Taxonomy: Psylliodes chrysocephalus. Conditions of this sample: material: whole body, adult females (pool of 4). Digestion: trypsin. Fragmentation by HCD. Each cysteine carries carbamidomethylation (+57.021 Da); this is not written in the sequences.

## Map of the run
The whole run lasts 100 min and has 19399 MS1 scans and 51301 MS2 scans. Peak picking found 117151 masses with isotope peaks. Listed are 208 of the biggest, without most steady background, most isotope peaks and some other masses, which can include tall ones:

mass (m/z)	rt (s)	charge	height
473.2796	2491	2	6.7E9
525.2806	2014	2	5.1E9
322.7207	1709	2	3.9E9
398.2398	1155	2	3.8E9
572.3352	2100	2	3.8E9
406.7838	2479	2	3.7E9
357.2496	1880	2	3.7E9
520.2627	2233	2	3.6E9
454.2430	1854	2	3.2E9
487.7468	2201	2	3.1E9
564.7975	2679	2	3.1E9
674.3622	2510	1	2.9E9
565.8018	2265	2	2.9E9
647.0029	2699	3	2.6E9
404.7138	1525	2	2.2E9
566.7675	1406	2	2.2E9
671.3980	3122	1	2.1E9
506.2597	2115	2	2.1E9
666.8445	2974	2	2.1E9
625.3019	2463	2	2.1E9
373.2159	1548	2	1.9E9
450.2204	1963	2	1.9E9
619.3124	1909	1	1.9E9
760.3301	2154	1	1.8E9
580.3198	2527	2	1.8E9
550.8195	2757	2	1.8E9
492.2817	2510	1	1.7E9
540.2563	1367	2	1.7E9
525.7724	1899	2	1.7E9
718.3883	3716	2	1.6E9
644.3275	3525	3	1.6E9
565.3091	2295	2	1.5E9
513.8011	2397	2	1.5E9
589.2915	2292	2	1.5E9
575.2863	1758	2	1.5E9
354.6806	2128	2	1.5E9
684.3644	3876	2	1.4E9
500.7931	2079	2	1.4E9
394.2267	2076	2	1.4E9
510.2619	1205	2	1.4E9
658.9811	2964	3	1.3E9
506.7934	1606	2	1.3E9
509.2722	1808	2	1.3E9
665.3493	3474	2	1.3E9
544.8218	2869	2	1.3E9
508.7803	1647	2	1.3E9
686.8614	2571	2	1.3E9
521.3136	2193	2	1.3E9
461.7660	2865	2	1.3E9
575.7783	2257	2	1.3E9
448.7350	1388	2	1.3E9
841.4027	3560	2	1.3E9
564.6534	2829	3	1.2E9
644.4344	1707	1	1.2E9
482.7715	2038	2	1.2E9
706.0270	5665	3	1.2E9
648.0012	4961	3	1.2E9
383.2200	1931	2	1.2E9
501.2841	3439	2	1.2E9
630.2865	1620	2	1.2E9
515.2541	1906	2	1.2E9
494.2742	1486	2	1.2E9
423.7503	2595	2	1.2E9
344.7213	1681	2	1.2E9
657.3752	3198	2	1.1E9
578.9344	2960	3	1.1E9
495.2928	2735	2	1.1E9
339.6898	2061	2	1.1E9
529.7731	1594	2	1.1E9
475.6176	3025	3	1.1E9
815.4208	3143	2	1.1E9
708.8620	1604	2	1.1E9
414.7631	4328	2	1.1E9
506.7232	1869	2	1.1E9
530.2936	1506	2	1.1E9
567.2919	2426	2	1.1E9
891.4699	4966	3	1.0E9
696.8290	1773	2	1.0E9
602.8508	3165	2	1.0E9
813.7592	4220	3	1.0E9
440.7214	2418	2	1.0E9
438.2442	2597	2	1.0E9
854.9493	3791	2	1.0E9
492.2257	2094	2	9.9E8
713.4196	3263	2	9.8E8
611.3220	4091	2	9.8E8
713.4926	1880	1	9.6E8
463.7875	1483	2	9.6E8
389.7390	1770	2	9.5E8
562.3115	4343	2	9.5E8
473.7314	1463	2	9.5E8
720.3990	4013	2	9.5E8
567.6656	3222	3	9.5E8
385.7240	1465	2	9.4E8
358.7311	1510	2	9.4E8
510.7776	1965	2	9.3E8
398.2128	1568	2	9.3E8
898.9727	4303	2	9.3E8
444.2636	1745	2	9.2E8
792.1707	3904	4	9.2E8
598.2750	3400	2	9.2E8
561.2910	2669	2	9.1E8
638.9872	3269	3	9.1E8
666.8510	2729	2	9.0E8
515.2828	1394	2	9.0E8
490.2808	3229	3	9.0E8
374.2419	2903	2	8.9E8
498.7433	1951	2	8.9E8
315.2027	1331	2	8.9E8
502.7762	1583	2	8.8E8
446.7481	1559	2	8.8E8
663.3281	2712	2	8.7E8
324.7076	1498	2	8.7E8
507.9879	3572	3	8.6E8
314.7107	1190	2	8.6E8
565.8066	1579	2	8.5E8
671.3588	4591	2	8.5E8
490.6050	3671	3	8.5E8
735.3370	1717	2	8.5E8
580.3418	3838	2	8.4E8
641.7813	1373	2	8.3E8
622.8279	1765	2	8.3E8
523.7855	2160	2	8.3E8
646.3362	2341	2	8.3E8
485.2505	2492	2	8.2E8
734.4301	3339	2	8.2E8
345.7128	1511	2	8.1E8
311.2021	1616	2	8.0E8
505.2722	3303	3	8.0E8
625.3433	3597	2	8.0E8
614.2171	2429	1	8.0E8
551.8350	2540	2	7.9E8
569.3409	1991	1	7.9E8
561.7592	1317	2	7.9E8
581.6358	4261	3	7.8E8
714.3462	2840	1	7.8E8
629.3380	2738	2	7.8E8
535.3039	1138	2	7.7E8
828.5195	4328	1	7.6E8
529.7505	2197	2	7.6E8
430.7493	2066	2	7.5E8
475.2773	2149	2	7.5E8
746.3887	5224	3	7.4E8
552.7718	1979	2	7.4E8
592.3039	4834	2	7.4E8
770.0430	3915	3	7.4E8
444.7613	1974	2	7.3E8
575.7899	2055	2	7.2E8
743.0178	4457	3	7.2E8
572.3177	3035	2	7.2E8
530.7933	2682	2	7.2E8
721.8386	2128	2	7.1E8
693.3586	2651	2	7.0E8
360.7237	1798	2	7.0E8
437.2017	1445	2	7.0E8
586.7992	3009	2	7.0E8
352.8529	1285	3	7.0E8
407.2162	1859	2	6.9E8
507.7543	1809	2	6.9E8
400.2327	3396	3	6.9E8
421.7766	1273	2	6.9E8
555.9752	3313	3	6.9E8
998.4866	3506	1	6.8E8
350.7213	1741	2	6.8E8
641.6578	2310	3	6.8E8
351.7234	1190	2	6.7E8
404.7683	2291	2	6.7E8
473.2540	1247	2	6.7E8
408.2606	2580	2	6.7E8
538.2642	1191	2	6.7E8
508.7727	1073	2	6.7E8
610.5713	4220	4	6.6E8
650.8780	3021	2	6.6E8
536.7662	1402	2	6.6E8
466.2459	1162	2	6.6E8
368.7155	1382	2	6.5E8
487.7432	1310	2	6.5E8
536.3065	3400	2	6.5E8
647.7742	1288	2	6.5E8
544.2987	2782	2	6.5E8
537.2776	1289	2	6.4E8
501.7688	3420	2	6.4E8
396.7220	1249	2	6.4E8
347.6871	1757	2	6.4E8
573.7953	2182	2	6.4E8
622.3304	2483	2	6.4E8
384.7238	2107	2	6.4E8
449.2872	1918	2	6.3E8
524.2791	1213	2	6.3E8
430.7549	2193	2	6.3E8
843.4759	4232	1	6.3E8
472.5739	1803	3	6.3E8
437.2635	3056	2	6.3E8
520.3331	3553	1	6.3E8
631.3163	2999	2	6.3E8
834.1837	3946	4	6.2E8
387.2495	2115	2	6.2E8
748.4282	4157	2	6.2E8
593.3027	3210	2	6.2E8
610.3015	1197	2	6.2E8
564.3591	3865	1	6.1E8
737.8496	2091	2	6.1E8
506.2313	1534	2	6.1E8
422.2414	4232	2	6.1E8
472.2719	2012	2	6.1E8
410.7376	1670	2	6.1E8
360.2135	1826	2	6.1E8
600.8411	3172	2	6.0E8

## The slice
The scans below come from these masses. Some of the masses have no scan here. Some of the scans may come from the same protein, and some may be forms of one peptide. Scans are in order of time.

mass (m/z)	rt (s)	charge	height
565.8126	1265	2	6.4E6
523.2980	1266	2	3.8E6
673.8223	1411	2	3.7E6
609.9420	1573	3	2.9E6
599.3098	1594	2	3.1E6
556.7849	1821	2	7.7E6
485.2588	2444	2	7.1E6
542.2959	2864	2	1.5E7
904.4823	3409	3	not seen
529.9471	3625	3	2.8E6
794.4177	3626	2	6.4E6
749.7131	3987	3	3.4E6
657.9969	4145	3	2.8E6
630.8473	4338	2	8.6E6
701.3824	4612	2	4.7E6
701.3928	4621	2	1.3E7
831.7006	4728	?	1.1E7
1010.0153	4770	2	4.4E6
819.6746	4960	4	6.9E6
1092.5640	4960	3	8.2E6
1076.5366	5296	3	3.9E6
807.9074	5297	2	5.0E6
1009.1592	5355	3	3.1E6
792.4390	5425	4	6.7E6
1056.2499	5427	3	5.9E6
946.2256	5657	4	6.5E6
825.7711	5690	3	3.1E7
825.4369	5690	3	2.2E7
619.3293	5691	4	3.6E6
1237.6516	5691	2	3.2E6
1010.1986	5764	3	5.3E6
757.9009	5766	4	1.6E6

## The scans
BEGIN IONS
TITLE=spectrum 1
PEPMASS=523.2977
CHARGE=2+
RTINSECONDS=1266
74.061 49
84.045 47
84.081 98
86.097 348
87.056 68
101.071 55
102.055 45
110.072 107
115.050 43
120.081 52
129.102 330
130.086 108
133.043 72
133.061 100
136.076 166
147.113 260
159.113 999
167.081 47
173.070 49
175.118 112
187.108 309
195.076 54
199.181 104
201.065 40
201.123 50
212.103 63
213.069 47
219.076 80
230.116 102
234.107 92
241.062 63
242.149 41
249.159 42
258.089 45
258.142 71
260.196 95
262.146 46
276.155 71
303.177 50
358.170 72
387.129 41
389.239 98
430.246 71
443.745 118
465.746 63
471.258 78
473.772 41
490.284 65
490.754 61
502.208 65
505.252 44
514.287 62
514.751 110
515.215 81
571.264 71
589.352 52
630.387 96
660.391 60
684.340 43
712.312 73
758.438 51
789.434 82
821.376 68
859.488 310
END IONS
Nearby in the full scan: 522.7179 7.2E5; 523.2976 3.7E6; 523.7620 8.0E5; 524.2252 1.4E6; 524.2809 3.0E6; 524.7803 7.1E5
Explained peaks:
- 147.113: y1 +K
- 276.155: y2 +E
- 389.239: y3 +I
- 630.387: y5 +QI
- 758.438: y6 +Q
- 859.488: y7 +T
- 430.246: y7++
- 187.108: b2 +SV
- 129.102: y1-H2O
- 130.086: y1-NH3
- 258.142: y2-H2O
- 159.113: a2
- 514.287: p-H2O++
- 201.123: int(VT)
- 212.103: int(TQ-H2O)
- 230.116: int(TQ)
- 242.149: int(QI)
- 358.170: int(TQQ)
- 471.258: int(TQQI)
- 74.061: T immonium
- 84.045: E-H2O immonium
- 84.081: K-NH3 immonium
- 86.097: L/I immonium
- 101.071: Q immonium
- 102.055: E immonium
Leading candidate: SVTQQIIEK
Confidence in the match: high, 99%
From: Talin-2 (PSYICH_LOCUS14856, A0A9P0D632)

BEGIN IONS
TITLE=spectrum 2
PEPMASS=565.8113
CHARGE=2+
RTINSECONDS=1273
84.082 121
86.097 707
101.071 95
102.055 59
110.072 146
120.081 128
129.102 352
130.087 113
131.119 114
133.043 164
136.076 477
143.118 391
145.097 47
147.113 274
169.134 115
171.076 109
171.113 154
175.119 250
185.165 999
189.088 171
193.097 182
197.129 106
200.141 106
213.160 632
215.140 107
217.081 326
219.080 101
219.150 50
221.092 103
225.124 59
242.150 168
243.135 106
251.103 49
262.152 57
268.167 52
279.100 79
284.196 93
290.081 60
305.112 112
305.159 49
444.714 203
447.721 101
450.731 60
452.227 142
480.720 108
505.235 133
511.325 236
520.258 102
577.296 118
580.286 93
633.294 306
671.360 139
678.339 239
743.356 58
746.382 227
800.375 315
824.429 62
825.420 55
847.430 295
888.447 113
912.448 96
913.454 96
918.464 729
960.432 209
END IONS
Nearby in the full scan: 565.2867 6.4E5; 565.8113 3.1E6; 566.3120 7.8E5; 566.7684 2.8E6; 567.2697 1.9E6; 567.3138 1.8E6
Explained peaks:
- 175.119: y1 +R
- 262.152: y2 +S
- 505.235: y4 +NE
- 633.294: y5 +Q
- 746.382: y6 +L
- 847.430: y7 +T
- 918.464: y8 +A
- 213.160: b2 +VL
- 284.196: b3 +A
- 450.731: y8-H2O++
- 185.165: a2
- 86.097: L/I immonium
- 101.071: Q immonium
- 102.055: E immonium
Leading candidate: VLATLQNESR
Confidence in the match: high, 99%
From: Talin-2 (PSYICH_LOCUS14856, A0A9P0D632)

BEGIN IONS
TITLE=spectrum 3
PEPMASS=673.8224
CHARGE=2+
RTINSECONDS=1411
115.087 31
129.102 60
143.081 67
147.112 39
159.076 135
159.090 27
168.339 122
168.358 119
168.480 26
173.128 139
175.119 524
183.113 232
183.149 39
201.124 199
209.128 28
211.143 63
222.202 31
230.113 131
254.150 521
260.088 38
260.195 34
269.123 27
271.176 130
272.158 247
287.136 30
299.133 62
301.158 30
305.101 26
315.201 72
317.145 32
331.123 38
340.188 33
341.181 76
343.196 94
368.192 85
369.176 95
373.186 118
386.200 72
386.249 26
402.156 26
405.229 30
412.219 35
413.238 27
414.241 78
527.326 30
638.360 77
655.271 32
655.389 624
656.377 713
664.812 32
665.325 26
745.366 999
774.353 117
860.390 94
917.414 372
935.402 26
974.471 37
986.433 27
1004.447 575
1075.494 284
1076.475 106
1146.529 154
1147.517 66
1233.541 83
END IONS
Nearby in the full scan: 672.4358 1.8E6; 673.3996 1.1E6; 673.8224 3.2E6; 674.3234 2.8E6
Explained peaks:
- 175.119: y1 +R
- 405.229: y3 +MV
- 745.366: y6 +PNE
- 373.186: y6++
- 860.390: y7 +D
- 917.414: y8 +G
- 1004.447: y9 +S
- 1075.494: y10 +A
- 1146.529: y11 +A
- 1233.541: y12 +S
- 201.124: b2 +LS
- 272.158: b3 +A
- 343.196: b4 +A
- 986.433: y9-H2O
- 183.113: b2-H2O
- 254.150: b3-H2O
- 412.219: b5-H2O
- 173.128: a2
- 315.201: a4
- 664.812: p-H2O++
- 115.087: int(AA-CO)
- 143.081: int(AA)
- 159.076: int(SA)
- 230.113: int(SAA)
- 260.088: int(SGD)
- 287.136: int(AASG)
- 317.145: int(SAAS)
- 331.123: int(ASGD)
Leading candidate: LSAASGDPNEMVR
Confidence in the match: high, 99%
From: Talin-2 (PSYICH_LOCUS14856, A0A9P0D632)

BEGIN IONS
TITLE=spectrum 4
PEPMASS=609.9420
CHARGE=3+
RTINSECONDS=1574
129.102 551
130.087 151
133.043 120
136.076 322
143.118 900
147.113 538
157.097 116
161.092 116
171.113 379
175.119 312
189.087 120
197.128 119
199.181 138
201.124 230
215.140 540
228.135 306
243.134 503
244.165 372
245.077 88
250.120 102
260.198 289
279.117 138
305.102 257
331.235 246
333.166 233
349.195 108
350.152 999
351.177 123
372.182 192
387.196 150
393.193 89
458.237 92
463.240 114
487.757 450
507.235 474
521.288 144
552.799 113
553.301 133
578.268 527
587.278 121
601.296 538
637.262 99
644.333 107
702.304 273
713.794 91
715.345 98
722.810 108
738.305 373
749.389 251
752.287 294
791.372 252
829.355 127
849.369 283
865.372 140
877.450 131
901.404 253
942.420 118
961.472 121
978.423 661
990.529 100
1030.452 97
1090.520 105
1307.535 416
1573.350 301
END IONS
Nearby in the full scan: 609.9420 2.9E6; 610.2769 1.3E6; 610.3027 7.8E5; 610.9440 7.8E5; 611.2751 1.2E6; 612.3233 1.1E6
Explained peaks:
- 175.119: y1 +R
- 393.193: y3 +SM
- 507.235: y4 +N
- 578.268: y5 +A
- 738.305: y6 +C
- 1307.535: y11
- 722.810: y12++ +H
- 829.355: y14++ +NV
- 171.113: b2 +AV
- 521.288: b5 +NVH
- 961.472: b9
- 1090.520: b10 +E
- 713.794: y12-H2O++
- 715.345: b7-H2O
- 143.118: a2
- 351.177: int(NVH)
- 133.043: C(cam) immonium
Leading candidate: AVNVHPDIDECANSMR
Confidence in the match: high, 99%
From: Talin-2 (PSYICH_LOCUS14856, A0A9P0D632)

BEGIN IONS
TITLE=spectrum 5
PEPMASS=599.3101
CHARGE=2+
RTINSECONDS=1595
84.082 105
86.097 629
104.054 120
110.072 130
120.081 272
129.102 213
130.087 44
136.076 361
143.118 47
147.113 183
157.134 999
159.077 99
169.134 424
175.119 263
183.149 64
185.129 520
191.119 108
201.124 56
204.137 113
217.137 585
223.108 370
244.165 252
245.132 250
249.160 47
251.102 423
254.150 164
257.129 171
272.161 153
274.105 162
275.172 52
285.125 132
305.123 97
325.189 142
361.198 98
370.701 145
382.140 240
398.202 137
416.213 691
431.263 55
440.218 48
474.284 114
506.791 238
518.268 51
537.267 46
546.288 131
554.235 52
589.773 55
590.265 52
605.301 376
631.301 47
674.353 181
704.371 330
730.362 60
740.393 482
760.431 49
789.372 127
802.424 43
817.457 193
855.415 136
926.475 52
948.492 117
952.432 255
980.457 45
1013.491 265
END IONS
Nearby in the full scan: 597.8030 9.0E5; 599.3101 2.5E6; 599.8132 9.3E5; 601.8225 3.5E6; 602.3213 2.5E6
Explained peaks:
- 147.113: y1 +K
- 204.137: y2 +G
- 416.213: y4 +PN(+0.98)
- 740.393: y7 +PNL
- 370.701: y7++
- 855.415: y8 +D
- 1013.491: y10 +SA
- 185.129: b2 +AL
- 272.161: b3 +S
- 129.102: y1-H2O
- 130.087: y1-NH3
- 398.202: y4-H2O
- 254.150: b3-H2O
- 325.189: b4-H2O
- 440.218: b5-H2O
- 537.267: b6-H2O
- 157.134: a2
- 244.165: a3
- 274.105: int(SAD)
- 84.082: K-NH3 immonium
- 86.097: L/I immonium
Leading candidate: ALSADPNLPN(+0.98)GK
Confidence in the match: fairly high, 95%
From: Talin-2 (PSYICH_LOCUS14856, A0A9P0D632)

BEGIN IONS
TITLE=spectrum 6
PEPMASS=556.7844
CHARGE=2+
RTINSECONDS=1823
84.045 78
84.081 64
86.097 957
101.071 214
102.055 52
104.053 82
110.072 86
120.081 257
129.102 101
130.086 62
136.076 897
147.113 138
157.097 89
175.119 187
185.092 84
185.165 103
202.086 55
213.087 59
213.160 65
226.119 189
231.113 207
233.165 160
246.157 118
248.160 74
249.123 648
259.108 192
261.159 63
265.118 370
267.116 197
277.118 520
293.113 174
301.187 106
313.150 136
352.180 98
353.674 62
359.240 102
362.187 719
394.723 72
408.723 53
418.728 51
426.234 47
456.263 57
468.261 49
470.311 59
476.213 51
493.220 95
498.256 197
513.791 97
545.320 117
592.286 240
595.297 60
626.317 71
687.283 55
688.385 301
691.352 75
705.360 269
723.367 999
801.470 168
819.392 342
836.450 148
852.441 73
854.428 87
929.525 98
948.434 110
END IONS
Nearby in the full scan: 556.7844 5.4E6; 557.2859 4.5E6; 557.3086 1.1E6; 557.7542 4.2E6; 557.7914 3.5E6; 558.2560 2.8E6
Explained peaks:
- 147.113: y1 +K
- 248.160: y2 +T
- 498.256: y4 +SY
- 626.317: y5 +Q
- 723.367: y6 +P
- 362.187: y6++
- 836.450: y7 +L
- 418.728: y7++
- 277.118: b2 +EF
- 129.102: y1-H2O
- 130.086: y1-NH3
- 705.360: y6-H2O
- 353.674: y6-NH3++
- 259.108: b2-H2O
- 102.055: a1
- 249.123: a2
- 226.119: int(PQ)
- 233.165: int(FL-CO)
- 261.159: int(FL)
- 265.118: int(YT)
- 313.150: int(PQS)
- 426.234: int(LPQS)
- 476.213: int(PQSY)
- 84.045: E-H2O immonium
- 84.081: K-NH3 immonium
- 86.097: L/I immonium
- 101.071: Q immonium
- 120.081: F immonium
- 136.076: Y immonium
Leading candidate: EFLPQSYTK
Confidence in the match: high, 99%
From: Talin-2 (PSYICH_LOCUS14856, A0A9P0D632)
Further peaks fit a co-eluting peptide: YENCWLAR, charge 2, m/z 556.25; its peaks: y1 175.119, y2 246.157, b2 293.113, y3 359.240, y4 545.320, y6 819.392, y7 948.434

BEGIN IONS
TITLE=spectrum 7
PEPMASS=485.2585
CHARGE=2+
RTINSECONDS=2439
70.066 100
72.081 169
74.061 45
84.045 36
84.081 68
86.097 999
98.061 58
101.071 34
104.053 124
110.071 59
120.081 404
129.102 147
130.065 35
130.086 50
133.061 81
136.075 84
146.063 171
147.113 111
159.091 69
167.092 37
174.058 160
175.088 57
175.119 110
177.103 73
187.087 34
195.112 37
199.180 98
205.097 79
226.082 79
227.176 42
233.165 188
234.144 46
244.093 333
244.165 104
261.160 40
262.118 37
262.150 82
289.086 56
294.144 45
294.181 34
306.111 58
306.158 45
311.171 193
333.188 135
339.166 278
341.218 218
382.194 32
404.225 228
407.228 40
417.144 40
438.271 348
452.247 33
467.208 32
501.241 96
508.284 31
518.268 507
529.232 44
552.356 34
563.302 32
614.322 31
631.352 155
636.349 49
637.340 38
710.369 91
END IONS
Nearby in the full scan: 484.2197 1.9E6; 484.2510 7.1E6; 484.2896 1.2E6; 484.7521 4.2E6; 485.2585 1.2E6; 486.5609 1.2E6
Explained peaks:
- 175.119: y1 +R
- 262.150: y2 +S
- 333.188: y3 +A
- 404.225: y4 +A
- 518.268: y5 +N
- 631.352: y6 +L
- 226.082: b2 +(-17.03)-QN
- 339.166: b3 +L
- 452.247: b4 +L
- 501.241: y5-NH3
- 614.322: y6-NH3
- 84.045: a1
- 311.171: a3
- 199.180: int(LL-CO)
- 227.176: int(LL)
- 341.218: int(NLL)
- 86.097: L/I immonium
- 101.071: Q immonium
Leading candidate: (-17.03)-QNLLNAASR
Confidence in the match: high, 99%
From: Talin-2 (PSYICH_LOCUS14856, A0A9P0D632)

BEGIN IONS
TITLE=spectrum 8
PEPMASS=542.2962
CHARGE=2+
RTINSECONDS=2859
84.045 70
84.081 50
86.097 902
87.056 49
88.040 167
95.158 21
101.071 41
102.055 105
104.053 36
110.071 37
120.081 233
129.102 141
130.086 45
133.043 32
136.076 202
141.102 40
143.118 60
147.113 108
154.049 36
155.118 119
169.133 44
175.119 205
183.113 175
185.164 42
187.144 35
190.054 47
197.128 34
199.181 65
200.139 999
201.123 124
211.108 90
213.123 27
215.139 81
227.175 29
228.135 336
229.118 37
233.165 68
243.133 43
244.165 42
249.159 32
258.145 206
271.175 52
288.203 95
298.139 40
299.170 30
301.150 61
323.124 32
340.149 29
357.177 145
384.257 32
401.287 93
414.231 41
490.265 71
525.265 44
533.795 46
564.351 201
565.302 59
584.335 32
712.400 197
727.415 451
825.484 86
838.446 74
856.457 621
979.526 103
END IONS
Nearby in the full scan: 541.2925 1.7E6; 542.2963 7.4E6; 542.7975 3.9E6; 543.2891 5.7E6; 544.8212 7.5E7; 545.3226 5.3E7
Explained peaks:
- 175.119: y1 +R
- 288.203: y2 +L
- 401.287: y3 +I
- 564.351: y4 +Y
- 727.415: y5 +Y
- 856.457: y6 +E
- 228.135: b2 +NL
- 357.177: b3 +E
- 271.175: y2-NH3
- 384.257: y3-NH3
- 838.446: y6-H2O
- 211.108: b2-NH3
- 340.149: b3-NH3
- 87.056: a1
- 200.139: a2
- 199.181: int(IL-CO)
- 215.139: int(LE-CO)
- 227.175: int(IL)
- 243.133: int(LE)
- 84.045: E-H2O immonium
- 86.097: L/I immonium
- 102.055: E immonium
- 136.076: Y immonium
Leading candidate: NLEYYILR
Confidence in the match: high, 99%
From: Talin-2 (PSYICH_LOCUS14856, A0A9P0D632)

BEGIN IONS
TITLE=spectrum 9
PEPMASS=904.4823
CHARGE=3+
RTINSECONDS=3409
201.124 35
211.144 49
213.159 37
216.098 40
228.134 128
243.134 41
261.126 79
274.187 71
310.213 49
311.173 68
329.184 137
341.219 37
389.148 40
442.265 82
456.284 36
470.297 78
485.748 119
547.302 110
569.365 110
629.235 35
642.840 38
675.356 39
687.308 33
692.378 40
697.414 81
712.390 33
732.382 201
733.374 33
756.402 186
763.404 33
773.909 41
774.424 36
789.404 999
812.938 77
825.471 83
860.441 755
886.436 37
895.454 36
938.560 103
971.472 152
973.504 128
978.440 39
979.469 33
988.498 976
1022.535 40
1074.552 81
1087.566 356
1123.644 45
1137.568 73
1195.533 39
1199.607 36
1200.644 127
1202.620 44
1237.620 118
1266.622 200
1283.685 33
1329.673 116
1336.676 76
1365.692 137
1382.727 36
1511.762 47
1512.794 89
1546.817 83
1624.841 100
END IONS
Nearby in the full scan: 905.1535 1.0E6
Explained peaks:
- 274.187: y2 +VR
- 547.302: y4 +CL
- 675.356: y5 +Q
- 732.382: y6 +G
- 789.404: y7 +G
- 860.441: y8 +A
- 988.498: y9 +Q
- 1087.566: y10 +V
- 1200.644: y11 +L
- 1329.673: y12 +E
- 470.297: b4
- 569.365: b5 +V
- 697.414: b6 +Q
- 825.471: b7 +Q
- 938.560: b8 +L
- 1123.644: b11 +GGA
- 1283.685: b12 +C
- 1382.727: b13 +V
- 1511.762: b14 +E
- 756.402: b14++
- 1624.841: b15 +L
- 812.938: b15++
- 971.472: y9-NH3
- 1074.552: b21-NH3++
- 213.159: int(LV)
- 228.134: int(VQ)
- 243.134: int(EL)
- 341.219: int(LVQ)
- 389.148: int(CVE)
- 456.284: int(KEVV)
Leading candidate: LKEVVQQLGGACVELVQAGGQCLVR
Confidence in the match: high, 99%
From: Talin-2 (PSYICH_LOCUS14856, A0A9P0D632)

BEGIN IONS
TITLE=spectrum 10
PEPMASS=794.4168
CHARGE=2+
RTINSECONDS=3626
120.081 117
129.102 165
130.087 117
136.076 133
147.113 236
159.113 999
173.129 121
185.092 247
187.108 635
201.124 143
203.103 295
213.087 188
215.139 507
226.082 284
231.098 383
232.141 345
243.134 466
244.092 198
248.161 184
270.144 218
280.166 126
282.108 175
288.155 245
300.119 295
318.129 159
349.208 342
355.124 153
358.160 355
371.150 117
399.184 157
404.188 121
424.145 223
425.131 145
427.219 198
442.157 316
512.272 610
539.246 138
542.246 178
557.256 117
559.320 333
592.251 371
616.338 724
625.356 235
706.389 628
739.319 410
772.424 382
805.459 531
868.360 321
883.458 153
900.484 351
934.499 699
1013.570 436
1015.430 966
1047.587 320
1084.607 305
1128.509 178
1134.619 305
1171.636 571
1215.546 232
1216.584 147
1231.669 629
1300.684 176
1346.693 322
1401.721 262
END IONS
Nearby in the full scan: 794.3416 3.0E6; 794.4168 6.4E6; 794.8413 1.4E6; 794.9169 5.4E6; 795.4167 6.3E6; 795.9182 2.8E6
Explained peaks:
- 147.113: y1 +K
- 248.161: y2 +T
- 349.208: y3 +T
- 512.272: y4 +Y
- 625.356: y5 +I
- 772.424: y6 +F
- 900.484: y7 +Q
- 1013.570: y8 +L
- 1084.607: y9 +A
- 1171.636: y10 +S
- 1300.684: y11 +E
- 1401.721: y12 +T
- 187.108: b2 +SV
- 288.155: b3 +T
- 129.102: y1-H2O
- 130.087: y1-NH3
- 883.458: y7-NH3
- 270.144: b3-H2O
- 399.184: b4-H2O
- 557.256: b6-H2O
- 159.113: a2
- 300.119: int(TES-H2O)
- 318.129: int(TES)
- 120.081: F immonium
- 136.076: Y immonium
Leading candidate: SVTESALQFIYTTK
Confidence in the match: high, 99%
From: Talin-2 (PSYICH_LOCUS14856, A0A9P0D632)
Further peaks fit a co-eluting peptide: LEDPSLEVFGNAGLK, charge 2, m/z 794.92; its peaks: b2 243.134, b3 358.160, b5 542.246, y6 559.320, y7 706.389, y8 805.459, y9 934.499, y10 1047.587, y11 1134.619, y12 1231.669, y13 1346.693

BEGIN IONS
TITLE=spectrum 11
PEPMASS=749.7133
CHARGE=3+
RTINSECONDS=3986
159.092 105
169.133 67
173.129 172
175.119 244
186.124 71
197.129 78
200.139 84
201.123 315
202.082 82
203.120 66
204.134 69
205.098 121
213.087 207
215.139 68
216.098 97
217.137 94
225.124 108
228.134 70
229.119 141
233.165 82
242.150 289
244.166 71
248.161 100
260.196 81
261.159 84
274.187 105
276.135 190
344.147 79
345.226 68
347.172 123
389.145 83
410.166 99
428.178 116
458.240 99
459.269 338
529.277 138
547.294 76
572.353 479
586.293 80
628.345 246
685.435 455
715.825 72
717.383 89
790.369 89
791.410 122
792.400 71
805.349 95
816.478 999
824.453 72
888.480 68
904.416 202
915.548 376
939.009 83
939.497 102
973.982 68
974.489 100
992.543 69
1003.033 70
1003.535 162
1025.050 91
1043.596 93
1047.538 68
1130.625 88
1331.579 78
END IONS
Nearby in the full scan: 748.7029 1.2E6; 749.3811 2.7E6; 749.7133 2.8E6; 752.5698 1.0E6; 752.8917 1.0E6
Explained peaks:
- 175.119: y1 +R
- 274.187: y2 +V
- 345.226: y3 +A
- 459.269: y4 +N
- 572.353: y5 +I
- 685.435: y6 +L
- 816.478: y7 +M
- 915.548: y8 +V
- 1043.596: y9 +Q
- 1130.625: y10 +S
- 205.098: b2 +FG
- 276.135: b3 +A
- 347.172: b4 +A
- 547.294: b6 +SL
- 790.369: b9 +GAD
- 904.416: b10 +N
- 1331.579: b14
- 529.277: b6-H2O
- 586.293: b7-H2O
- 173.129: int(SL-CO)
- 200.139: int(QV-CO)
- 201.123: int(SL)
- 213.087: int(PD)
- 216.098: int(SQ)
- 228.134: int(QV)
- 242.150: int(LGA)
- 428.178: int(PDSQ)
Leading candidate: FGAASLGADNPDSQVMLINAVR via the M+1 peak
Confidence in the match: high, 99%
From: Talin-2 (PSYICH_LOCUS14856, A0A9P0D632)

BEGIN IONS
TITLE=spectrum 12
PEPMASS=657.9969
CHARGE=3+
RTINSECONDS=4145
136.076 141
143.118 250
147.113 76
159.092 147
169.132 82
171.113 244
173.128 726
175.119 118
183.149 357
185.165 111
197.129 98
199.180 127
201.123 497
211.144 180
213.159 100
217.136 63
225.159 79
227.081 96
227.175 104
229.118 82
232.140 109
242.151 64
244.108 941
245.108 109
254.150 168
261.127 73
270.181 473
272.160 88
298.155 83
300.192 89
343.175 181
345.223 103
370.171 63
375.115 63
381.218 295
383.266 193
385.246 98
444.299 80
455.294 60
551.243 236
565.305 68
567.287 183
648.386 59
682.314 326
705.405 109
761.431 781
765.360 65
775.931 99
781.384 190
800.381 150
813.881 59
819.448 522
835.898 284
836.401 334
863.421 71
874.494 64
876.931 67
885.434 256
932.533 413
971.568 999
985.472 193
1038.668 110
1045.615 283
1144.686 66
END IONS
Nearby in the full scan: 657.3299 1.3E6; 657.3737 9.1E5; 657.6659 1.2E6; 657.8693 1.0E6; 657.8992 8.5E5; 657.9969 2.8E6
Explained peaks:
- 175.119: y1 +R
- 567.287: y4 +YQT
- 682.314: y5 +D
- 781.384: y6 +V
- 985.472: y8 +GF
- 272.160: b3 +ASL
- 385.246: b4 +I
- 254.150: b3-H2O
- 136.076: Y immonium
Leading candidate: ASLIISDGDIGFVDYQTR via the M+2 peak
Confidence in the match: fairly high, 90%
From: Talin-2 (PSYICH_LOCUS14856, A0A9P0D632)

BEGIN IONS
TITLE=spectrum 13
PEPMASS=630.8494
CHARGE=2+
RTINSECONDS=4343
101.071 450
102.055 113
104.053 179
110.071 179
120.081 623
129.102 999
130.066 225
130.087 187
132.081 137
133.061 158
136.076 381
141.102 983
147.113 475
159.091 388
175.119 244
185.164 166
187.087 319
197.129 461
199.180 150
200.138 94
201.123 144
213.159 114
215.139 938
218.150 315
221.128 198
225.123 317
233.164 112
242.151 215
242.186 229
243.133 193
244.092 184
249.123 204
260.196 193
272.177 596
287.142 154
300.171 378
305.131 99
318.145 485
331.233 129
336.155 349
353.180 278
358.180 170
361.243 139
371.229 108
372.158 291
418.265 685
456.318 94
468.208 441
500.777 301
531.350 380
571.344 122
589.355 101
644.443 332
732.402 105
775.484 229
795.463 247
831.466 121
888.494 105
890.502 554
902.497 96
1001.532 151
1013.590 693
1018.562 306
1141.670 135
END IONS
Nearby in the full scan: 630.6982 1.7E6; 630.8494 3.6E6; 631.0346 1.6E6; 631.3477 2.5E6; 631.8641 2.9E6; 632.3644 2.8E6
Explained peaks:
- 147.113: y1 +K
- 218.150: y2 +A
- 331.233: y3 +L
- 418.265: y4 +S
- 531.350: y5 +L
- 644.443: y6 +L
- 775.484: y7 +M
- 890.502: y8 +D
- 1018.562: y9 +Q
- 243.133: b2 +EL
- 129.102: y1-H2O
- 130.087: y1-NH3
- 200.138: y2-H2O
- 201.123: y2-NH3
- 1001.532: y9-NH3
- 500.777: y9-H2O++
- 225.123: b2-H2O
- 353.180: b3-H2O
- 468.208: b4-H2O
- 102.055: a1
- 215.139: a2
- 101.071: Q immonium
- 104.053: M immonium
Leading candidate: ELQDMLLSLAK
Confidence in the match: high, 99%
From: Talin-2 (PSYICH_LOCUS14856, A0A9P0D632)

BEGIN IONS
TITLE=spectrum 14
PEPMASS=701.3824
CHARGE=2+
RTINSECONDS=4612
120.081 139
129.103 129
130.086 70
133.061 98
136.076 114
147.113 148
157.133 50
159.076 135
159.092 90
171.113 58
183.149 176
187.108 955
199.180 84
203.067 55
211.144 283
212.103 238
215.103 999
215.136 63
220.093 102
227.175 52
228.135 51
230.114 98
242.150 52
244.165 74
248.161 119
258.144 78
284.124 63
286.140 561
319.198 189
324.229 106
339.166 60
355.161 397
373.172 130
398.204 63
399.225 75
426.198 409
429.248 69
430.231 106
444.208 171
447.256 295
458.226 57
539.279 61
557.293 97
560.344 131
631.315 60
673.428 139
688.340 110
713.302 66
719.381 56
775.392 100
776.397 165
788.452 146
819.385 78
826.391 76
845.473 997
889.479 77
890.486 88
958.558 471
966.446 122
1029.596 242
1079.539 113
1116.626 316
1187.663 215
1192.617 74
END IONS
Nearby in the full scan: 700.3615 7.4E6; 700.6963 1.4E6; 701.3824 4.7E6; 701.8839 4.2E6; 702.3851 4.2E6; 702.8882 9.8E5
Explained peaks:
- 147.113: y1 +K
- 248.161: y2 +T
- 319.198: y3 +A
- 447.256: y4 +Q
- 560.344: y5 +I
- 673.428: y6 +L
- 788.452: y7 +D
- 845.473: y8 +G
- 958.558: y9 +L
- 1029.596: y10 +A
- 1116.626: y11 +S
- 1187.663: y12 +A
- 215.103: b2 +DV
- 286.140: b3 +A
- 373.172: b4 +S
- 444.208: b5 +A
- 557.293: b6 +L
- 129.103: y1-H2O
- 130.086: y1-NH3
- 429.248: y4-H2O
- 430.231: y4-NH3
- 355.161: b4-H2O
- 426.198: b5-H2O
- 539.279: b6-H2O
- 187.108: a2
- 258.144: a3
- 159.076: int(AS)
- 171.113: int(VA)
- 199.180: int(LI-CO)
- 212.103: int(ASA-H2O)
- 227.175: int(LI)
- 230.114: int(ASA)
- 242.150: int(IQ)
- 399.225: int(LGDL)
Leading candidate: DVASALGDLIQATK
Confidence in the match: high, 99%
From: Talin-2 (PSYICH_LOCUS14856, A0A9P0D632)

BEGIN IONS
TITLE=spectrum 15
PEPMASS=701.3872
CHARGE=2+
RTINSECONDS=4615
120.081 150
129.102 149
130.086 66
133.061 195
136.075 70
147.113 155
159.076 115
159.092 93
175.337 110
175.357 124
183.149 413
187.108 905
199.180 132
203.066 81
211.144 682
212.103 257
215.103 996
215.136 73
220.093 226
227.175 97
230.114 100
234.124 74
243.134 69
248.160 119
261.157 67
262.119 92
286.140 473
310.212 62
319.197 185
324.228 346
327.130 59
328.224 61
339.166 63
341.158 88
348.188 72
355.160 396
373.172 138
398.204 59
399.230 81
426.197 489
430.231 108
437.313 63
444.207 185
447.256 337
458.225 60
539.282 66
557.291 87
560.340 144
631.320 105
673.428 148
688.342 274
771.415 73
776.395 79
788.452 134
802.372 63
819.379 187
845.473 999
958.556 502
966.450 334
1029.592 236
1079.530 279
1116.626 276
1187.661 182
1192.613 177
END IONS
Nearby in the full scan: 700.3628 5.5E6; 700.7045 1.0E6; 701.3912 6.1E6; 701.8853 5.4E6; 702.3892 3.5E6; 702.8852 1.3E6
Same precursor as scan 14 and at about the same time. Shared peaks include that scan's y5, y6, y7, y8, y9, y10, y11 and y12.
Explained peaks:
- 147.113: y1 +K
- 248.160: y2 +T
- 319.197: y3 +A
- 447.256: y4 +Q
- 560.340: y5 +I
- 673.428: y6 +L
- 788.452: y7 +D
- 845.473: y8 +G
- 958.556: y9 +L
- 1029.592: y10 +A
- 1116.626: y11 +S
- 1187.661: y12 +A
- 215.103: b2 +DV
- 286.140: b3 +A
- 373.172: b4 +S
- 444.207: b5 +A
- 557.291: b6 +L
- 129.102: y1-H2O
- 130.086: y1-NH3
- 430.231: y4-NH3
- 355.160: b4-H2O
- 426.197: b5-H2O
- 539.282: b6-H2O
- 187.108: a2
- 159.076: int(AS)
- 199.180: int(LI-CO)
- 212.103: int(ASA-H2O)
- 227.175: int(LI)
- 230.114: int(ASA)
Leading candidate: DVASALGDLIQATK
Confidence in the match: fairly high, 90%
From: Talin-2 (PSYICH_LOCUS14856, A0A9P0D632)

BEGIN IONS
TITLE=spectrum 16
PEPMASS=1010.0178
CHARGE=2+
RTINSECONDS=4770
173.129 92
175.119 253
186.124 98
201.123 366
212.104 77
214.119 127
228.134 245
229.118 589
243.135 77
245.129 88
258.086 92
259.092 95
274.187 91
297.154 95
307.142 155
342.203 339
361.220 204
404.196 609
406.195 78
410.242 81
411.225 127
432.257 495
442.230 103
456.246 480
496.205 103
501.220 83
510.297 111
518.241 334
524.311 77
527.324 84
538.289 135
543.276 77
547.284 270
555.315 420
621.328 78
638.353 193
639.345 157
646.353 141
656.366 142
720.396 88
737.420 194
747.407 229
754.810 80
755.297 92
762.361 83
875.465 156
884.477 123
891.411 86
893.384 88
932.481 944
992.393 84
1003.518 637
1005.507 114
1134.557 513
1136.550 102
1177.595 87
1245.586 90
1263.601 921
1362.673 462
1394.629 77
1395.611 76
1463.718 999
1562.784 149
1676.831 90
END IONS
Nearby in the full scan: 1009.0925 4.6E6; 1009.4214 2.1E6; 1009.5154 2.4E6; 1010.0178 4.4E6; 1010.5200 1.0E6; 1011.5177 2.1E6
Explained peaks:
- 175.119: y1 +R
- 274.187: y2 +V
- 361.220: y3 +S
- 432.257: y4 +A
- 547.284: y5 +D
- 646.353: y6 +V
- 747.407: y7 +T
- 875.465: y8 +Q
- 932.481: y9 +G
- 1003.518: y10 +A
- 1134.557: y11 +M
- 1263.601: y12 +E
- 1362.673: y13 +V
- 1463.718: y14 +T
- 1562.784: y15 +V
- 1676.831: y16 +N
- 229.118: b2 +DL
- 342.203: b3 +L
- 456.246: b4 +N
- 555.315: b5 +V
- 656.366: b6 +T
- 884.477: b8 +VE
- 1245.586: y12-H2O
- 538.289: b5-NH3
- 638.353: b6-H2O
- 737.420: b7-H2O
- 201.123: a2
- 527.324: a5
- 186.124: int(NV-CO)
- 214.119: int(NV)
- 228.134: int(LN)
Leading candidate: DLLNVTVEMAGQTVDASVR via the M+1 peak
Confidence in the match: high, 99%
From: Talin-2 (PSYICH_LOCUS14856, A0A9P0D632)

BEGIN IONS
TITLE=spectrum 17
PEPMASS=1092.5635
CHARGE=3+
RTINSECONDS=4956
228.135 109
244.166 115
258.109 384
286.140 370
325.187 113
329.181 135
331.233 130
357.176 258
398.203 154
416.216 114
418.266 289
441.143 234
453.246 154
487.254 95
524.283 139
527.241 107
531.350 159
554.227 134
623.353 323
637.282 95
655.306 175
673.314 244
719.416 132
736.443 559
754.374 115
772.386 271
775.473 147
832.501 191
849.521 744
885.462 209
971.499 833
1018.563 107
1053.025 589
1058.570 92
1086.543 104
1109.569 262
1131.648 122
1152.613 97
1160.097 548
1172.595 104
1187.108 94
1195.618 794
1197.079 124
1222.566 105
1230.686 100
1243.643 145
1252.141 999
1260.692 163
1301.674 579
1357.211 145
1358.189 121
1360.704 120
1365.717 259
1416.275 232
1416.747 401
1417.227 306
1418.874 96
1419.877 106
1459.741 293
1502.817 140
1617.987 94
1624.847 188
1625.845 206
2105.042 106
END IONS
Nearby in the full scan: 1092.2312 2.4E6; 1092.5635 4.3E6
Explained peaks:
- 331.233: y3 +LAK
- 418.266: y4 +S
- 531.350: y5 +L
- 775.473: y7 +ML
- 1018.563: y9 +QD
- 1131.648: y10 +L
- 1260.692: y11 +E
- 1502.817: y13 +NK
- 2105.042: y19
- 1053.025: y19++
- 1109.569: y20++ +I
- 1160.097: y21++ +T
- 1195.618: y22++ +A
- 1252.141: y23++ +L
- 1301.674: y24++ +V
- 1365.717: y25++ +Q
- 1459.741: y27++ +ST
- 286.140: b3 +VGE
- 357.176: b4 +A
- 673.314: b7 +STQ
- 772.386: b8 +V
- 885.462: b9 +L
- 1243.643: y11-NH3
- 1187.108: y22-NH3++
- 1357.211: y25-NH3++
- 527.241: b6-H2O
- 655.306: b7-H2O
- 754.374: b8-H2O
- 1152.613: b12-H2O
- 329.181: a4
- 1086.543: p-NH3+++
- 228.135: int(QV)
- 258.109: int(GEA)
- 416.216: int(STQV)
Leading candidate: VGEASTQVLATIGEDTAENKELQDMLLSLAK via the M+1 peak
Confidence in the match: high, 99%
From: Talin-2 (PSYICH_LOCUS14856, A0A9P0D632)

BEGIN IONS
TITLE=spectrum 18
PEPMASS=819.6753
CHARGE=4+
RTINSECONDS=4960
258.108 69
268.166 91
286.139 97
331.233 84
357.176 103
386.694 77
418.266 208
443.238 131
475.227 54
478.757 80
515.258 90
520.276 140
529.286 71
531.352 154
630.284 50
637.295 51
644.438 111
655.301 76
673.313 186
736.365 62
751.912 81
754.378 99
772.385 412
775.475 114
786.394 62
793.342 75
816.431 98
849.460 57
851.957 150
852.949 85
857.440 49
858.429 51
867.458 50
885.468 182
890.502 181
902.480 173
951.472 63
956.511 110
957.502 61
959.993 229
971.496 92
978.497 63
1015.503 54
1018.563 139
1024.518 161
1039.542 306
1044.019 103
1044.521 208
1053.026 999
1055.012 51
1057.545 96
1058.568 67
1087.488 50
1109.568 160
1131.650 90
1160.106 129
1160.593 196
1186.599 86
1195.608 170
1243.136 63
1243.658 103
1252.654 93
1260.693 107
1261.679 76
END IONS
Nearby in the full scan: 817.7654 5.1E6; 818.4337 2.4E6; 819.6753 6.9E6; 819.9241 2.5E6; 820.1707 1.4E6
Explained peaks:
- 331.233: y3 +LAK
- 418.266: y4 +S
- 531.352: y5 +L
- 644.438: y6 +L
- 775.475: y7 +M
- 890.502: y8 +D
- 1018.563: y9 +Q
- 1131.650: y10 +L
- 1260.693: y11 +E
- 751.912: y13++ +NK
- 816.431: y14++ +E
- 851.957: y15++ +A
- 902.480: y16++ +T
- 959.993: y17++ +D
- 1024.518: y18++ +E
- 1053.026: y19++ +G
- 1109.568: y20++ +I
- 1160.106: y21++ +T
- 1195.608: y22++ +A
- 286.139: b3 +VGE
- 357.176: b4 +A
- 673.313: b7 +STQ
- 772.385: b8 +V
- 885.468: b9 +L
- 956.511: b10 +A
- 1057.545: b11 +T
- 1243.658: y11-NH3
- 951.472: y17-NH3++
- 1015.503: y18-H2O++
- 1044.019: y19-H2O++
- 1044.521: y19-NH3++
- 1186.599: y22-H2O++
- 1243.136: y23-H2O++
- 655.301: b7-H2O
- 754.378: b8-H2O
- 867.458: b9-H2O
- 1039.542: b11-H2O
- 258.108: int(GEA)
Leading candidate: VGEASTQVLATIGEDTAENKELQDMLLSLAK via the M+1 peak
Confidence in the match: high, 99%
From: Talin-2 (PSYICH_LOCUS14856, A0A9P0D632)

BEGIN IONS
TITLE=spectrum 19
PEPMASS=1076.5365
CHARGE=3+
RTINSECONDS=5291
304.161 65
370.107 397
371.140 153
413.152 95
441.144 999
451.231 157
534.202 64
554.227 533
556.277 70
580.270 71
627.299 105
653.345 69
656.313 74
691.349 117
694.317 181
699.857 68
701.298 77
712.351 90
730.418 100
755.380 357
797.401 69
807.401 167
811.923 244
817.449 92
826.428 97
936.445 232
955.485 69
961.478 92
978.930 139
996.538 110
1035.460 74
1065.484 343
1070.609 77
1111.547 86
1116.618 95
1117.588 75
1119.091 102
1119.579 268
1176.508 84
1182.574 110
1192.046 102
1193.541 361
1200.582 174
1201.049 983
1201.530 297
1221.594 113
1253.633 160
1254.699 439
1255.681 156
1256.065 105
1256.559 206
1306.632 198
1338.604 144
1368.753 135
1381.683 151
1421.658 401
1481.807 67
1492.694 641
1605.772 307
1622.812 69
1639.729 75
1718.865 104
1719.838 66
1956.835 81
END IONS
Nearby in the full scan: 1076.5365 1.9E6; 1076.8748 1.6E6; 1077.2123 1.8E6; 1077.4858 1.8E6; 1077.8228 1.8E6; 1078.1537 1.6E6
Explained peaks:
- 304.161: y2 +ER
- 451.231: y3 +F
- 580.270: y4 +E
- 694.317: y5 +N
- 807.401: y6 +L
- 936.445: y7 +E
- 1065.484: y8 +E
- 1193.541: y9 +Q
- 1306.632: y10 +L
- 1421.658: y11 +D
- 1492.694: y12 +A
- 1605.772: y13 +I
- 1718.865: y14 +L
- 656.313: b6
- 826.428: b8 +GL
- 996.538: b10 +GI
- 1111.547: b11 +D
- 556.277: b11++
- 1182.574: b12 +A
- 1253.633: b13 +A
- 1381.683: b14 +Q
- 691.349: b14++
- 755.380: b15++ +Q
- 1622.812: b16 +L
- 811.923: b16++
- 961.478: b19++ +IAD
- 1176.508: y9-NH3
Leading candidate: AKPACQGLGIDAAQQLIADLQEELNEFER
Confidence in the match: high, 99%
From: Talin-2 (PSYICH_LOCUS14856, A0A9P0D632)

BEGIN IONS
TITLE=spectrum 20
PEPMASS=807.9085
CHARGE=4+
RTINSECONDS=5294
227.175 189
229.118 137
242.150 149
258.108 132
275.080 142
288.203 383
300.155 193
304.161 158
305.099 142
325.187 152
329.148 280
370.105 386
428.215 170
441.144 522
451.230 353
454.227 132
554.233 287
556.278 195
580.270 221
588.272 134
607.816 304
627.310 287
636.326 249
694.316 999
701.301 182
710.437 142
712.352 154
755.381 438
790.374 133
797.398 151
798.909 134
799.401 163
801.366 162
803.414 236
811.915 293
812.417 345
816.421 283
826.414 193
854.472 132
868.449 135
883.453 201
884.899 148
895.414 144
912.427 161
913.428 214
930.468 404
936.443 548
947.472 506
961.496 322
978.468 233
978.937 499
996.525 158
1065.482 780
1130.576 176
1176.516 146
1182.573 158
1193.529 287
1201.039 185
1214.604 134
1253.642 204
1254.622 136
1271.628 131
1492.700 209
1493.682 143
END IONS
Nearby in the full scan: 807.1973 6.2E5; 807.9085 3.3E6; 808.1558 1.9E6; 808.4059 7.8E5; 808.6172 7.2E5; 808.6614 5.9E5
Explained peaks:
- 304.161: y2 +ER
- 451.230: y3 +F
- 580.270: y4 +E
- 694.316: y5 +N
- 936.443: y7 +EL
- 1065.482: y8 +E
- 1193.529: y9 +Q
- 1492.700: y12 +ADL
- 826.414: b8
- 883.453: b9 +G
- 996.525: b10 +I
- 556.278: b11++ +D
- 1182.573: b12 +A
- 1253.642: b13 +A
- 627.310: b13++
- 755.381: b15++ +QQ
- 811.915: b16++ +L
- 868.449: b17++ +I
- 961.496: b19++ +AD
- 790.374: y6-NH3
- 1176.516: y9-NH3
- 588.272: y9-H2O++
- 803.414: p-NH3++++
- 227.175: int(LI)
- 229.118: int(ID)
- 242.150: int(QL)
- 258.108: int(QE)
- 300.155: int(IDA)
- 428.215: int(ADLQ)
- 812.417: b16++ isotope
Leading candidate: AKPACQGLGIDAAQQLIADLQEELNEFER via the M+1 peak
Confidence in the match: high, 99%
From: Talin-2 (PSYICH_LOCUS14856, A0A9P0D632)

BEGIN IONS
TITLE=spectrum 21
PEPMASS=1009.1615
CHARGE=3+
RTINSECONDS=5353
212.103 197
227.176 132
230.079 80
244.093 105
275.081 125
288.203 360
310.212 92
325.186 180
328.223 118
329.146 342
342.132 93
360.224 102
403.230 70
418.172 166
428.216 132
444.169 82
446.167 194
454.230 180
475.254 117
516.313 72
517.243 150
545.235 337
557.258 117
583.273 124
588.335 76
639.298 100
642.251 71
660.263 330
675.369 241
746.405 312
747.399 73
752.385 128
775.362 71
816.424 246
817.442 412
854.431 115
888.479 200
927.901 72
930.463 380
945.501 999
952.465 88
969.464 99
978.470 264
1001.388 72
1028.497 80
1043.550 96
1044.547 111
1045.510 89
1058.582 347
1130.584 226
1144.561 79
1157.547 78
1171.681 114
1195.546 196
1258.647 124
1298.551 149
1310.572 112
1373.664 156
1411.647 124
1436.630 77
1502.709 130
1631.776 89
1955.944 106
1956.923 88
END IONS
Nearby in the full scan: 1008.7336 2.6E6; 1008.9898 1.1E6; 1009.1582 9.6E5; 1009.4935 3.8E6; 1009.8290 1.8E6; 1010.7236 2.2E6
Explained peaks:
- 360.224: y4
- 475.254: y5 +D
- 588.335: y6 +I
- 675.369: y7 +S
- 746.405: y8 +A
- 817.442: y9 +A
- 888.479: y10 +A
- 945.501: y11 +G
- 1058.582: y12 +L
- 446.167: b4
- 545.235: b5 +V
- 660.263: b6 +D
- 1001.388: b9 +PED
- 1298.551: b12 +PTV
- 1411.647: b13 +I
- 642.251: b6-H2O
- 418.172: a4
- 517.243: a5
- 329.146: int(DAAA)
- 342.132: int(DPE)
- 428.216: int(IAEN)
- 444.169: int(AENE)
- 639.298: int(PEDPTV)
Leading candidate: GSDWVDPEDPTVIAENELLGAAASIDAAAK
Confidence in the match: high, 99%
From: Talin-2 (PSYICH_LOCUS14856, A0A9P0D632)

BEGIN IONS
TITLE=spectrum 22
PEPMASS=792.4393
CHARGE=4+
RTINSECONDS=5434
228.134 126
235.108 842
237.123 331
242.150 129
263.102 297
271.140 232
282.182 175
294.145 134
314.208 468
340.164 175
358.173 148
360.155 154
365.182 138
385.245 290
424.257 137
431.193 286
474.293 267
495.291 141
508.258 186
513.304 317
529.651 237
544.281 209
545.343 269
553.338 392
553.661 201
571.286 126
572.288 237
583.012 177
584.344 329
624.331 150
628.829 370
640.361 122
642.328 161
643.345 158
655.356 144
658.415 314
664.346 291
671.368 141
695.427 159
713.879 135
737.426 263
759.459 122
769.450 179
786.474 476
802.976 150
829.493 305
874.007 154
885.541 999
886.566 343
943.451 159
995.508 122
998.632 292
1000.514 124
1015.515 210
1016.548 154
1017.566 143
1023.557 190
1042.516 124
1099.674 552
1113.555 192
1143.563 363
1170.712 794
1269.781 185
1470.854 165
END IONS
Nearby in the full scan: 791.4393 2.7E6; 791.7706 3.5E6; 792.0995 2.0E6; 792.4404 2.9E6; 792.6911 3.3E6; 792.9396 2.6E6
Explained peaks:
- 474.293: y4
- 658.415: y6 +LA
- 786.474: y7 +Q
- 885.541: y8 +V
- 998.632: y9 +I
- 1099.674: y10 +T
- 1170.712: y11 +A
- 1269.781: y12 +V
- 1470.854: y14 +NS
- 314.208: b3 +TLV
- 385.245: b4 +A
- 513.304: b6 +GA
- 584.344: b7 +A
- 671.368: b8 +S
- 1015.515: b11 +SQE
- 1143.563: b12 +Q
- 769.450: y7-NH3
- 424.257: b5-H2O
- 495.291: b6-H2O
- 228.134: int(VQ)
- 242.150: int(QL)
- 271.140: int(AAQ)
Leading candidate: TLVAGAASSQEQLAVAAQNSVATIVQLAEVVK
Confidence in the match: high, 99%
From: Talin-2 (PSYICH_LOCUS14856, A0A9P0D632)

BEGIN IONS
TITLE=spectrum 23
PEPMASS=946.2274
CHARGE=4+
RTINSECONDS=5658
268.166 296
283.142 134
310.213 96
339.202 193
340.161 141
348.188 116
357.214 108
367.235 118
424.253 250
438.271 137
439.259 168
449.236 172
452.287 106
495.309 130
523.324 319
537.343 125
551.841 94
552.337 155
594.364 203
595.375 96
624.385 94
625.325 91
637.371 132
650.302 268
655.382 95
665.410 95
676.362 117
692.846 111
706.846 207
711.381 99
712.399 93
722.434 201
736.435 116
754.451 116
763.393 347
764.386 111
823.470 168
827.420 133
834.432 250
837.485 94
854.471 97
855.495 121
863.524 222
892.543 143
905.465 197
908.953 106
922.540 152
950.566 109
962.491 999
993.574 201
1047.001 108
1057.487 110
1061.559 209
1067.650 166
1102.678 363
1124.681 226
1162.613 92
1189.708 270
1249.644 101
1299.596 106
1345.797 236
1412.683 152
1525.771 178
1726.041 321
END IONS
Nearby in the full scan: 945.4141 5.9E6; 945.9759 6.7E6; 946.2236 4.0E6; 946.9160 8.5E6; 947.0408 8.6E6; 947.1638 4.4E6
Explained peaks:
- 348.188: y3 +NSK
- 449.236: y4 +T
- 676.362: y6 +NL
- 763.393: y7 +S
- 834.432: y8 +A
- 905.465: y9 +A
- 962.491: y10 +G
- 1061.559: y11 +V
- 1162.613: y12 +T
- 1249.644: y13 +S
- 625.325: y13++
- 1057.487: b10
- 1299.596: b12 +NQ
- 650.302: b12++
- 1412.683: b13 +L
- 706.846: b13++
- 1525.771: b14 +I
- 827.420: b15++ +Q
- 908.953: b16++ +Y
- 1047.001: b18++ +FE
- 310.213: int(PLV)
- 439.259: int(EPLV)
Leading candidate: YEAESIGHAVNQLIQYFEPLVESTVGAASNLTNSK via the M+2 peak
Confidence in the match: high, 99%
From: Talin-2 (PSYICH_LOCUS14856, A0A9P0D632)

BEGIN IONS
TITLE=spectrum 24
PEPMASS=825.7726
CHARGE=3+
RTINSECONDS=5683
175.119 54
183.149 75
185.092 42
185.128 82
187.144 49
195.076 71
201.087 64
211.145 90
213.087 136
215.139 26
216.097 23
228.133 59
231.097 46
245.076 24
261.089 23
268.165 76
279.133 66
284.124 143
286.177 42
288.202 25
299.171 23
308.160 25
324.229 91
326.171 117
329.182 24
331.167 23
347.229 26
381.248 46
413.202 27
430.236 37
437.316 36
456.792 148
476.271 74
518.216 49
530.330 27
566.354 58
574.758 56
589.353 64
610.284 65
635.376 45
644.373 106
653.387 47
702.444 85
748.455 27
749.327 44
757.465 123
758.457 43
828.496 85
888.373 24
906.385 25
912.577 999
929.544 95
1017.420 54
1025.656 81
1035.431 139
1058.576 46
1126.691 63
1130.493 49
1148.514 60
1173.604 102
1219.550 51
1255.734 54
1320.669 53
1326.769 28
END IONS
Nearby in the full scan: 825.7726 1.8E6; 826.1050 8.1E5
Explained peaks:
- 347.229: y3 +SIK
- 476.271: y4 +E
- 589.353: y5 +I
- 702.444: y6 +L
- 912.577: y8 +PL
- 456.792: y8++
- 1025.656: y9 +I
- 231.097: b2 +ET
- 906.385: b8
- 1035.431: b9 +E
- 1148.514: b10 +L
- 1219.550: b11 +A
- 286.177: y5-H2O++
- 213.087: b2-H2O
- 326.171: b3-H2O
- 413.202: b4-H2O
- 888.373: b8-H2O
- 1017.420: b9-H2O
- 1130.493: b10-H2O
- 183.149: int(IP-CO)
- 185.128: int(LA)
- 187.144: int(TL-CO)
- 201.087: int(AE)
- 211.145: int(IP)
- 215.139: int(TL)
- 216.097: int(SQ)
- 261.089: int(ME)
- 324.229: int(IPL)
- 329.182: int(LSQ)
- 566.354: int(PLLIE)
- 653.387: int(PLLIES)
Leading candidate: ETLSQDTMELAETIPLLIESIK via the M+1 peak
Confidence in the match: high, 99%
From: Talin-2 (PSYICH_LOCUS14856, A0A9P0D632)

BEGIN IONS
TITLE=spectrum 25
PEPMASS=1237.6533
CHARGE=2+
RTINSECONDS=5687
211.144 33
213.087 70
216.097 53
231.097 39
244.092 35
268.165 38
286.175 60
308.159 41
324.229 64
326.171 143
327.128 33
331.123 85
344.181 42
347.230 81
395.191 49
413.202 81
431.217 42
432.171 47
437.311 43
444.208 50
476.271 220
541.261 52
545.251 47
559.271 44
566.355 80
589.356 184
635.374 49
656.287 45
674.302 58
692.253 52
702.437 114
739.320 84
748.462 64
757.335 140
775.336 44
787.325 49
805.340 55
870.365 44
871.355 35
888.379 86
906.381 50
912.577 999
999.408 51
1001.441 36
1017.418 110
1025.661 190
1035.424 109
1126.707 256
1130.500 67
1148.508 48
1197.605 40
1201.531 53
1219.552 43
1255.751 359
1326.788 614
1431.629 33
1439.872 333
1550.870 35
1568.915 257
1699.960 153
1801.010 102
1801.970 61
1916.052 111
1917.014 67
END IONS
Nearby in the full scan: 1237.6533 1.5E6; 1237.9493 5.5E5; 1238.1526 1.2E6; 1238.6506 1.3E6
Explained peaks:
- 347.230: y3 +SIK
- 476.271: y4 +E
- 589.356: y5 +I
- 702.437: y6 +L
- 912.577: y8 +PL
- 1025.661: y9 +I
- 1126.707: y10 +T
- 1255.751: y11 +E
- 1326.788: y12 +A
- 1439.872: y13 +L
- 1568.915: y14 +E
- 1699.960: y15 +M
- 1801.010: y16 +T
- 231.097: b2 +ET
- 344.181: b3 +L
- 431.217: b4 +S
- 559.271: b5 +Q
- 674.302: b6 +D
- 906.381: b8 +TM
- 1035.424: b9 +E
- 1148.508: b10 +L
- 1219.552: b11 +A
- 213.087: b2-H2O
- 326.171: b3-H2O
- 413.202: b4-H2O
- 541.261: b5-H2O
- 656.287: b6-H2O
- 757.335: b7-H2O
- 888.379: b8-H2O
- 1017.418: b9-H2O
- 1130.500: b10-H2O
- 1201.531: b11-H2O
- 1431.629: b13-H2O
- 211.144: int(IP)
- 216.097: int(SQ)
- 244.092: int(QD)
- 324.229: int(IPL)
- 331.123: int(SQD)
- 432.171: int(SQDT)
- 437.311: int(IPLL)
- 444.208: int(LSQD)
- 566.355: int(PLLIE)
Leading candidate: ETLSQDTMELAETIPLLIESIK
Confidence in the match: high, 99%
From: Talin-2 (PSYICH_LOCUS14856, A0A9P0D632)

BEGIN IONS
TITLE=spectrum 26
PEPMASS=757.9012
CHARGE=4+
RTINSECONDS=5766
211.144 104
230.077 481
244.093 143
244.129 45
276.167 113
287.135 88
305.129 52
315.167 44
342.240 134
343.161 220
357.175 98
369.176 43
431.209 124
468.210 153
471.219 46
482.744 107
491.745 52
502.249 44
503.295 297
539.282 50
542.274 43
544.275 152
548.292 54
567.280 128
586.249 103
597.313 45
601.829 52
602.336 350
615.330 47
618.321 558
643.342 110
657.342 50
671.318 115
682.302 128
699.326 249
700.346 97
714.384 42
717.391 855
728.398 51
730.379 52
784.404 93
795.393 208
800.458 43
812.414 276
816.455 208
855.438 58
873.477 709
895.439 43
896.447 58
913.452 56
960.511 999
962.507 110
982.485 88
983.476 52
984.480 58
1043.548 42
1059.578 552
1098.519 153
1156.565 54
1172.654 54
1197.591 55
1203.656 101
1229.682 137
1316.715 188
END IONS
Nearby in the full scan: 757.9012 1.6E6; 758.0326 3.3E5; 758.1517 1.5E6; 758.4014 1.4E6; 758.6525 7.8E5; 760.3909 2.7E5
Explained peaks:
- 276.167: y2 +TR
- 503.295: y4 +NL
- 618.321: y5 +D
- 717.391: y6 +V
- 816.455: y7 +V
- 873.477: y8 +G
- 960.511: y9 +S
- 1059.578: y10 +V
- 1172.654: y11 +I
- 1229.682: y12 +G
- 1316.715: y13 +S
- 230.077: b2 +DN
- 343.161: b3 +L
- 471.219: b4 +Q
- 586.249: b5 +D
- 699.326: b6 +L
- 812.414: b7 +I
- 913.452: b8 +T
- 714.384: y14-NH3++
- 682.302: b6-NH3
- 795.393: b7-NH3
- 895.439: b8-H2O
- 982.485: b9-H2O
- 983.476: b9-NH3
- 315.167: a3
- 244.093: int(QD)
- 244.129: int(VSG)
- 287.135: int(SAQ)
- 357.175: int(LQD)
- 984.480: b9-NH3 isotope
Leading candidate: DNLQDLITSLEAISAQSGIVSGVVDNLTR
Confidence in the match: high, 99%
From: Talin-2 (PSYICH_LOCUS14856, A0A9P0D632)

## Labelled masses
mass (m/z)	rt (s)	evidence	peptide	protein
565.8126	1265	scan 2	VLATLQNESR	Talin-2 (A0A9P0D632)
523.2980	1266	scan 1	SVTQQIIEK	Talin-2 (A0A9P0D632)
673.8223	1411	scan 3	LSAASGDPNEMVR	Talin-2 (A0A9P0D632)
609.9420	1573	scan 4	AVNVHPDIDECANSMR	Talin-2 (A0A9P0D632)
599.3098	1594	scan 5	ALSADPNLPN(+0.98)GK	Talin-2 (A0A9P0D632)
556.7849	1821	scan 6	EFLPQSYTK	Talin-2 (A0A9P0D632)
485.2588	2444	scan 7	(-17.03)-QNLLNAASR	Talin-2 (A0A9P0D632)
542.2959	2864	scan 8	NLEYYILR	Talin-2 (A0A9P0D632)
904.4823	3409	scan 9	LKEVVQQLGGACVELVQAGGQCLVR	Talin-2 (A0A9P0D632)
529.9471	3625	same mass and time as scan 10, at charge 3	SVTESALQFIYTTK	Talin-2 (A0A9P0D632)
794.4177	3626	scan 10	SVTESALQFIYTTK	Talin-2 (A0A9P0D632)
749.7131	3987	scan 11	FGAASLGADNPDSQVMLINAVR via the M+1 peak	Talin-2 (A0A9P0D632)
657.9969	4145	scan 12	ASLIISDGDIGFVDYQTR via the M+2 peak	Talin-2 (A0A9P0D632)
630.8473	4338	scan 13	ELQDMLLSLAK	Talin-2 (A0A9P0D632)
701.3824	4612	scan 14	DVASALGDLIQATK	Talin-2 (A0A9P0D632)
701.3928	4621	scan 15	DVASALGDLIQATK	Talin-2 (A0A9P0D632)
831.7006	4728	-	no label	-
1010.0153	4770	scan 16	DLLNVTVEMAGQTVDASVR via the M+1 peak	Talin-2 (A0A9P0D632)
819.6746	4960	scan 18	VGEASTQVLATIGEDTAENKELQDMLLSLAK via the M+1 peak	Talin-2 (A0A9P0D632)
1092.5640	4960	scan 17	VGEASTQVLATIGEDTAENKELQDMLLSLAK via the M+1 peak	Talin-2 (A0A9P0D632)
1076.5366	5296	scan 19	AKPACQGLGIDAAQQLIADLQEELNEFER	Talin-2 (A0A9P0D632)
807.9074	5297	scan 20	AKPACQGLGIDAAQQLIADLQEELNEFER via the M+1 peak	Talin-2 (A0A9P0D632)
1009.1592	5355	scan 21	GSDWVDPEDPTVIAENELLGAAASIDAAAK	Talin-2 (A0A9P0D632)
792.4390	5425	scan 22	TLVAGAASSQEQLAVAAQNSVATIVQLAEVVK	Talin-2 (A0A9P0D632)
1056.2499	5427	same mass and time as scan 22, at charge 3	TLVAGAASSQEQLAVAAQNSVATIVQLAEVVK	Talin-2 (A0A9P0D632)
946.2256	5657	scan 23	YEAESIGHAVNQLIQYFEPLVESTVGAASNLTNSK via the M+2 peak	Talin-2 (A0A9P0D632)
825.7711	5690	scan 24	ETLSQDTMELAETIPLLIESIK via the M+1 peak	Talin-2 (A0A9P0D632)
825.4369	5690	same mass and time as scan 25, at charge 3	ETLSQDTMELAETIPLLIESIK	Talin-2 (A0A9P0D632)
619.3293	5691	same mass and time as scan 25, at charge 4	ETLSQDTMELAETIPLLIESIK	Talin-2 (A0A9P0D632)
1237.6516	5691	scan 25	ETLSQDTMELAETIPLLIESIK	Talin-2 (A0A9P0D632)
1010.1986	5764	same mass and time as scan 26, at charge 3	DNLQDLITSLEAISAQSGIVSGVVDNLTR	Talin-2 (A0A9P0D632)
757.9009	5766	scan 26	DNLQDLITSLEAISAQSGIVSGVVDNLTR	Talin-2 (A0A9P0D632)

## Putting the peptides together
- Scans 1, 2, 3, 4, 5, 6, 7, 8, 9, 10, 11, 12, 13, 14, 15, 16, 17, 18, 19, 20, 21, 22, 23, 24, 25 and 26: 22 peptides of Talin-2 (PSYICH_LOCUS14856, A0A9P0D632). These scans cover residues 67-74, 270-278, 653-692, 831-843, 969-990, 1060-1088, 1295-1313, 1336-1347, 1737-1771, 1782-1795, 1803-1847, 1857-1874, 1934-1958, 1981-1990, 2050-2117, 2308-2337 and 2807-2815 of its 2836 residues.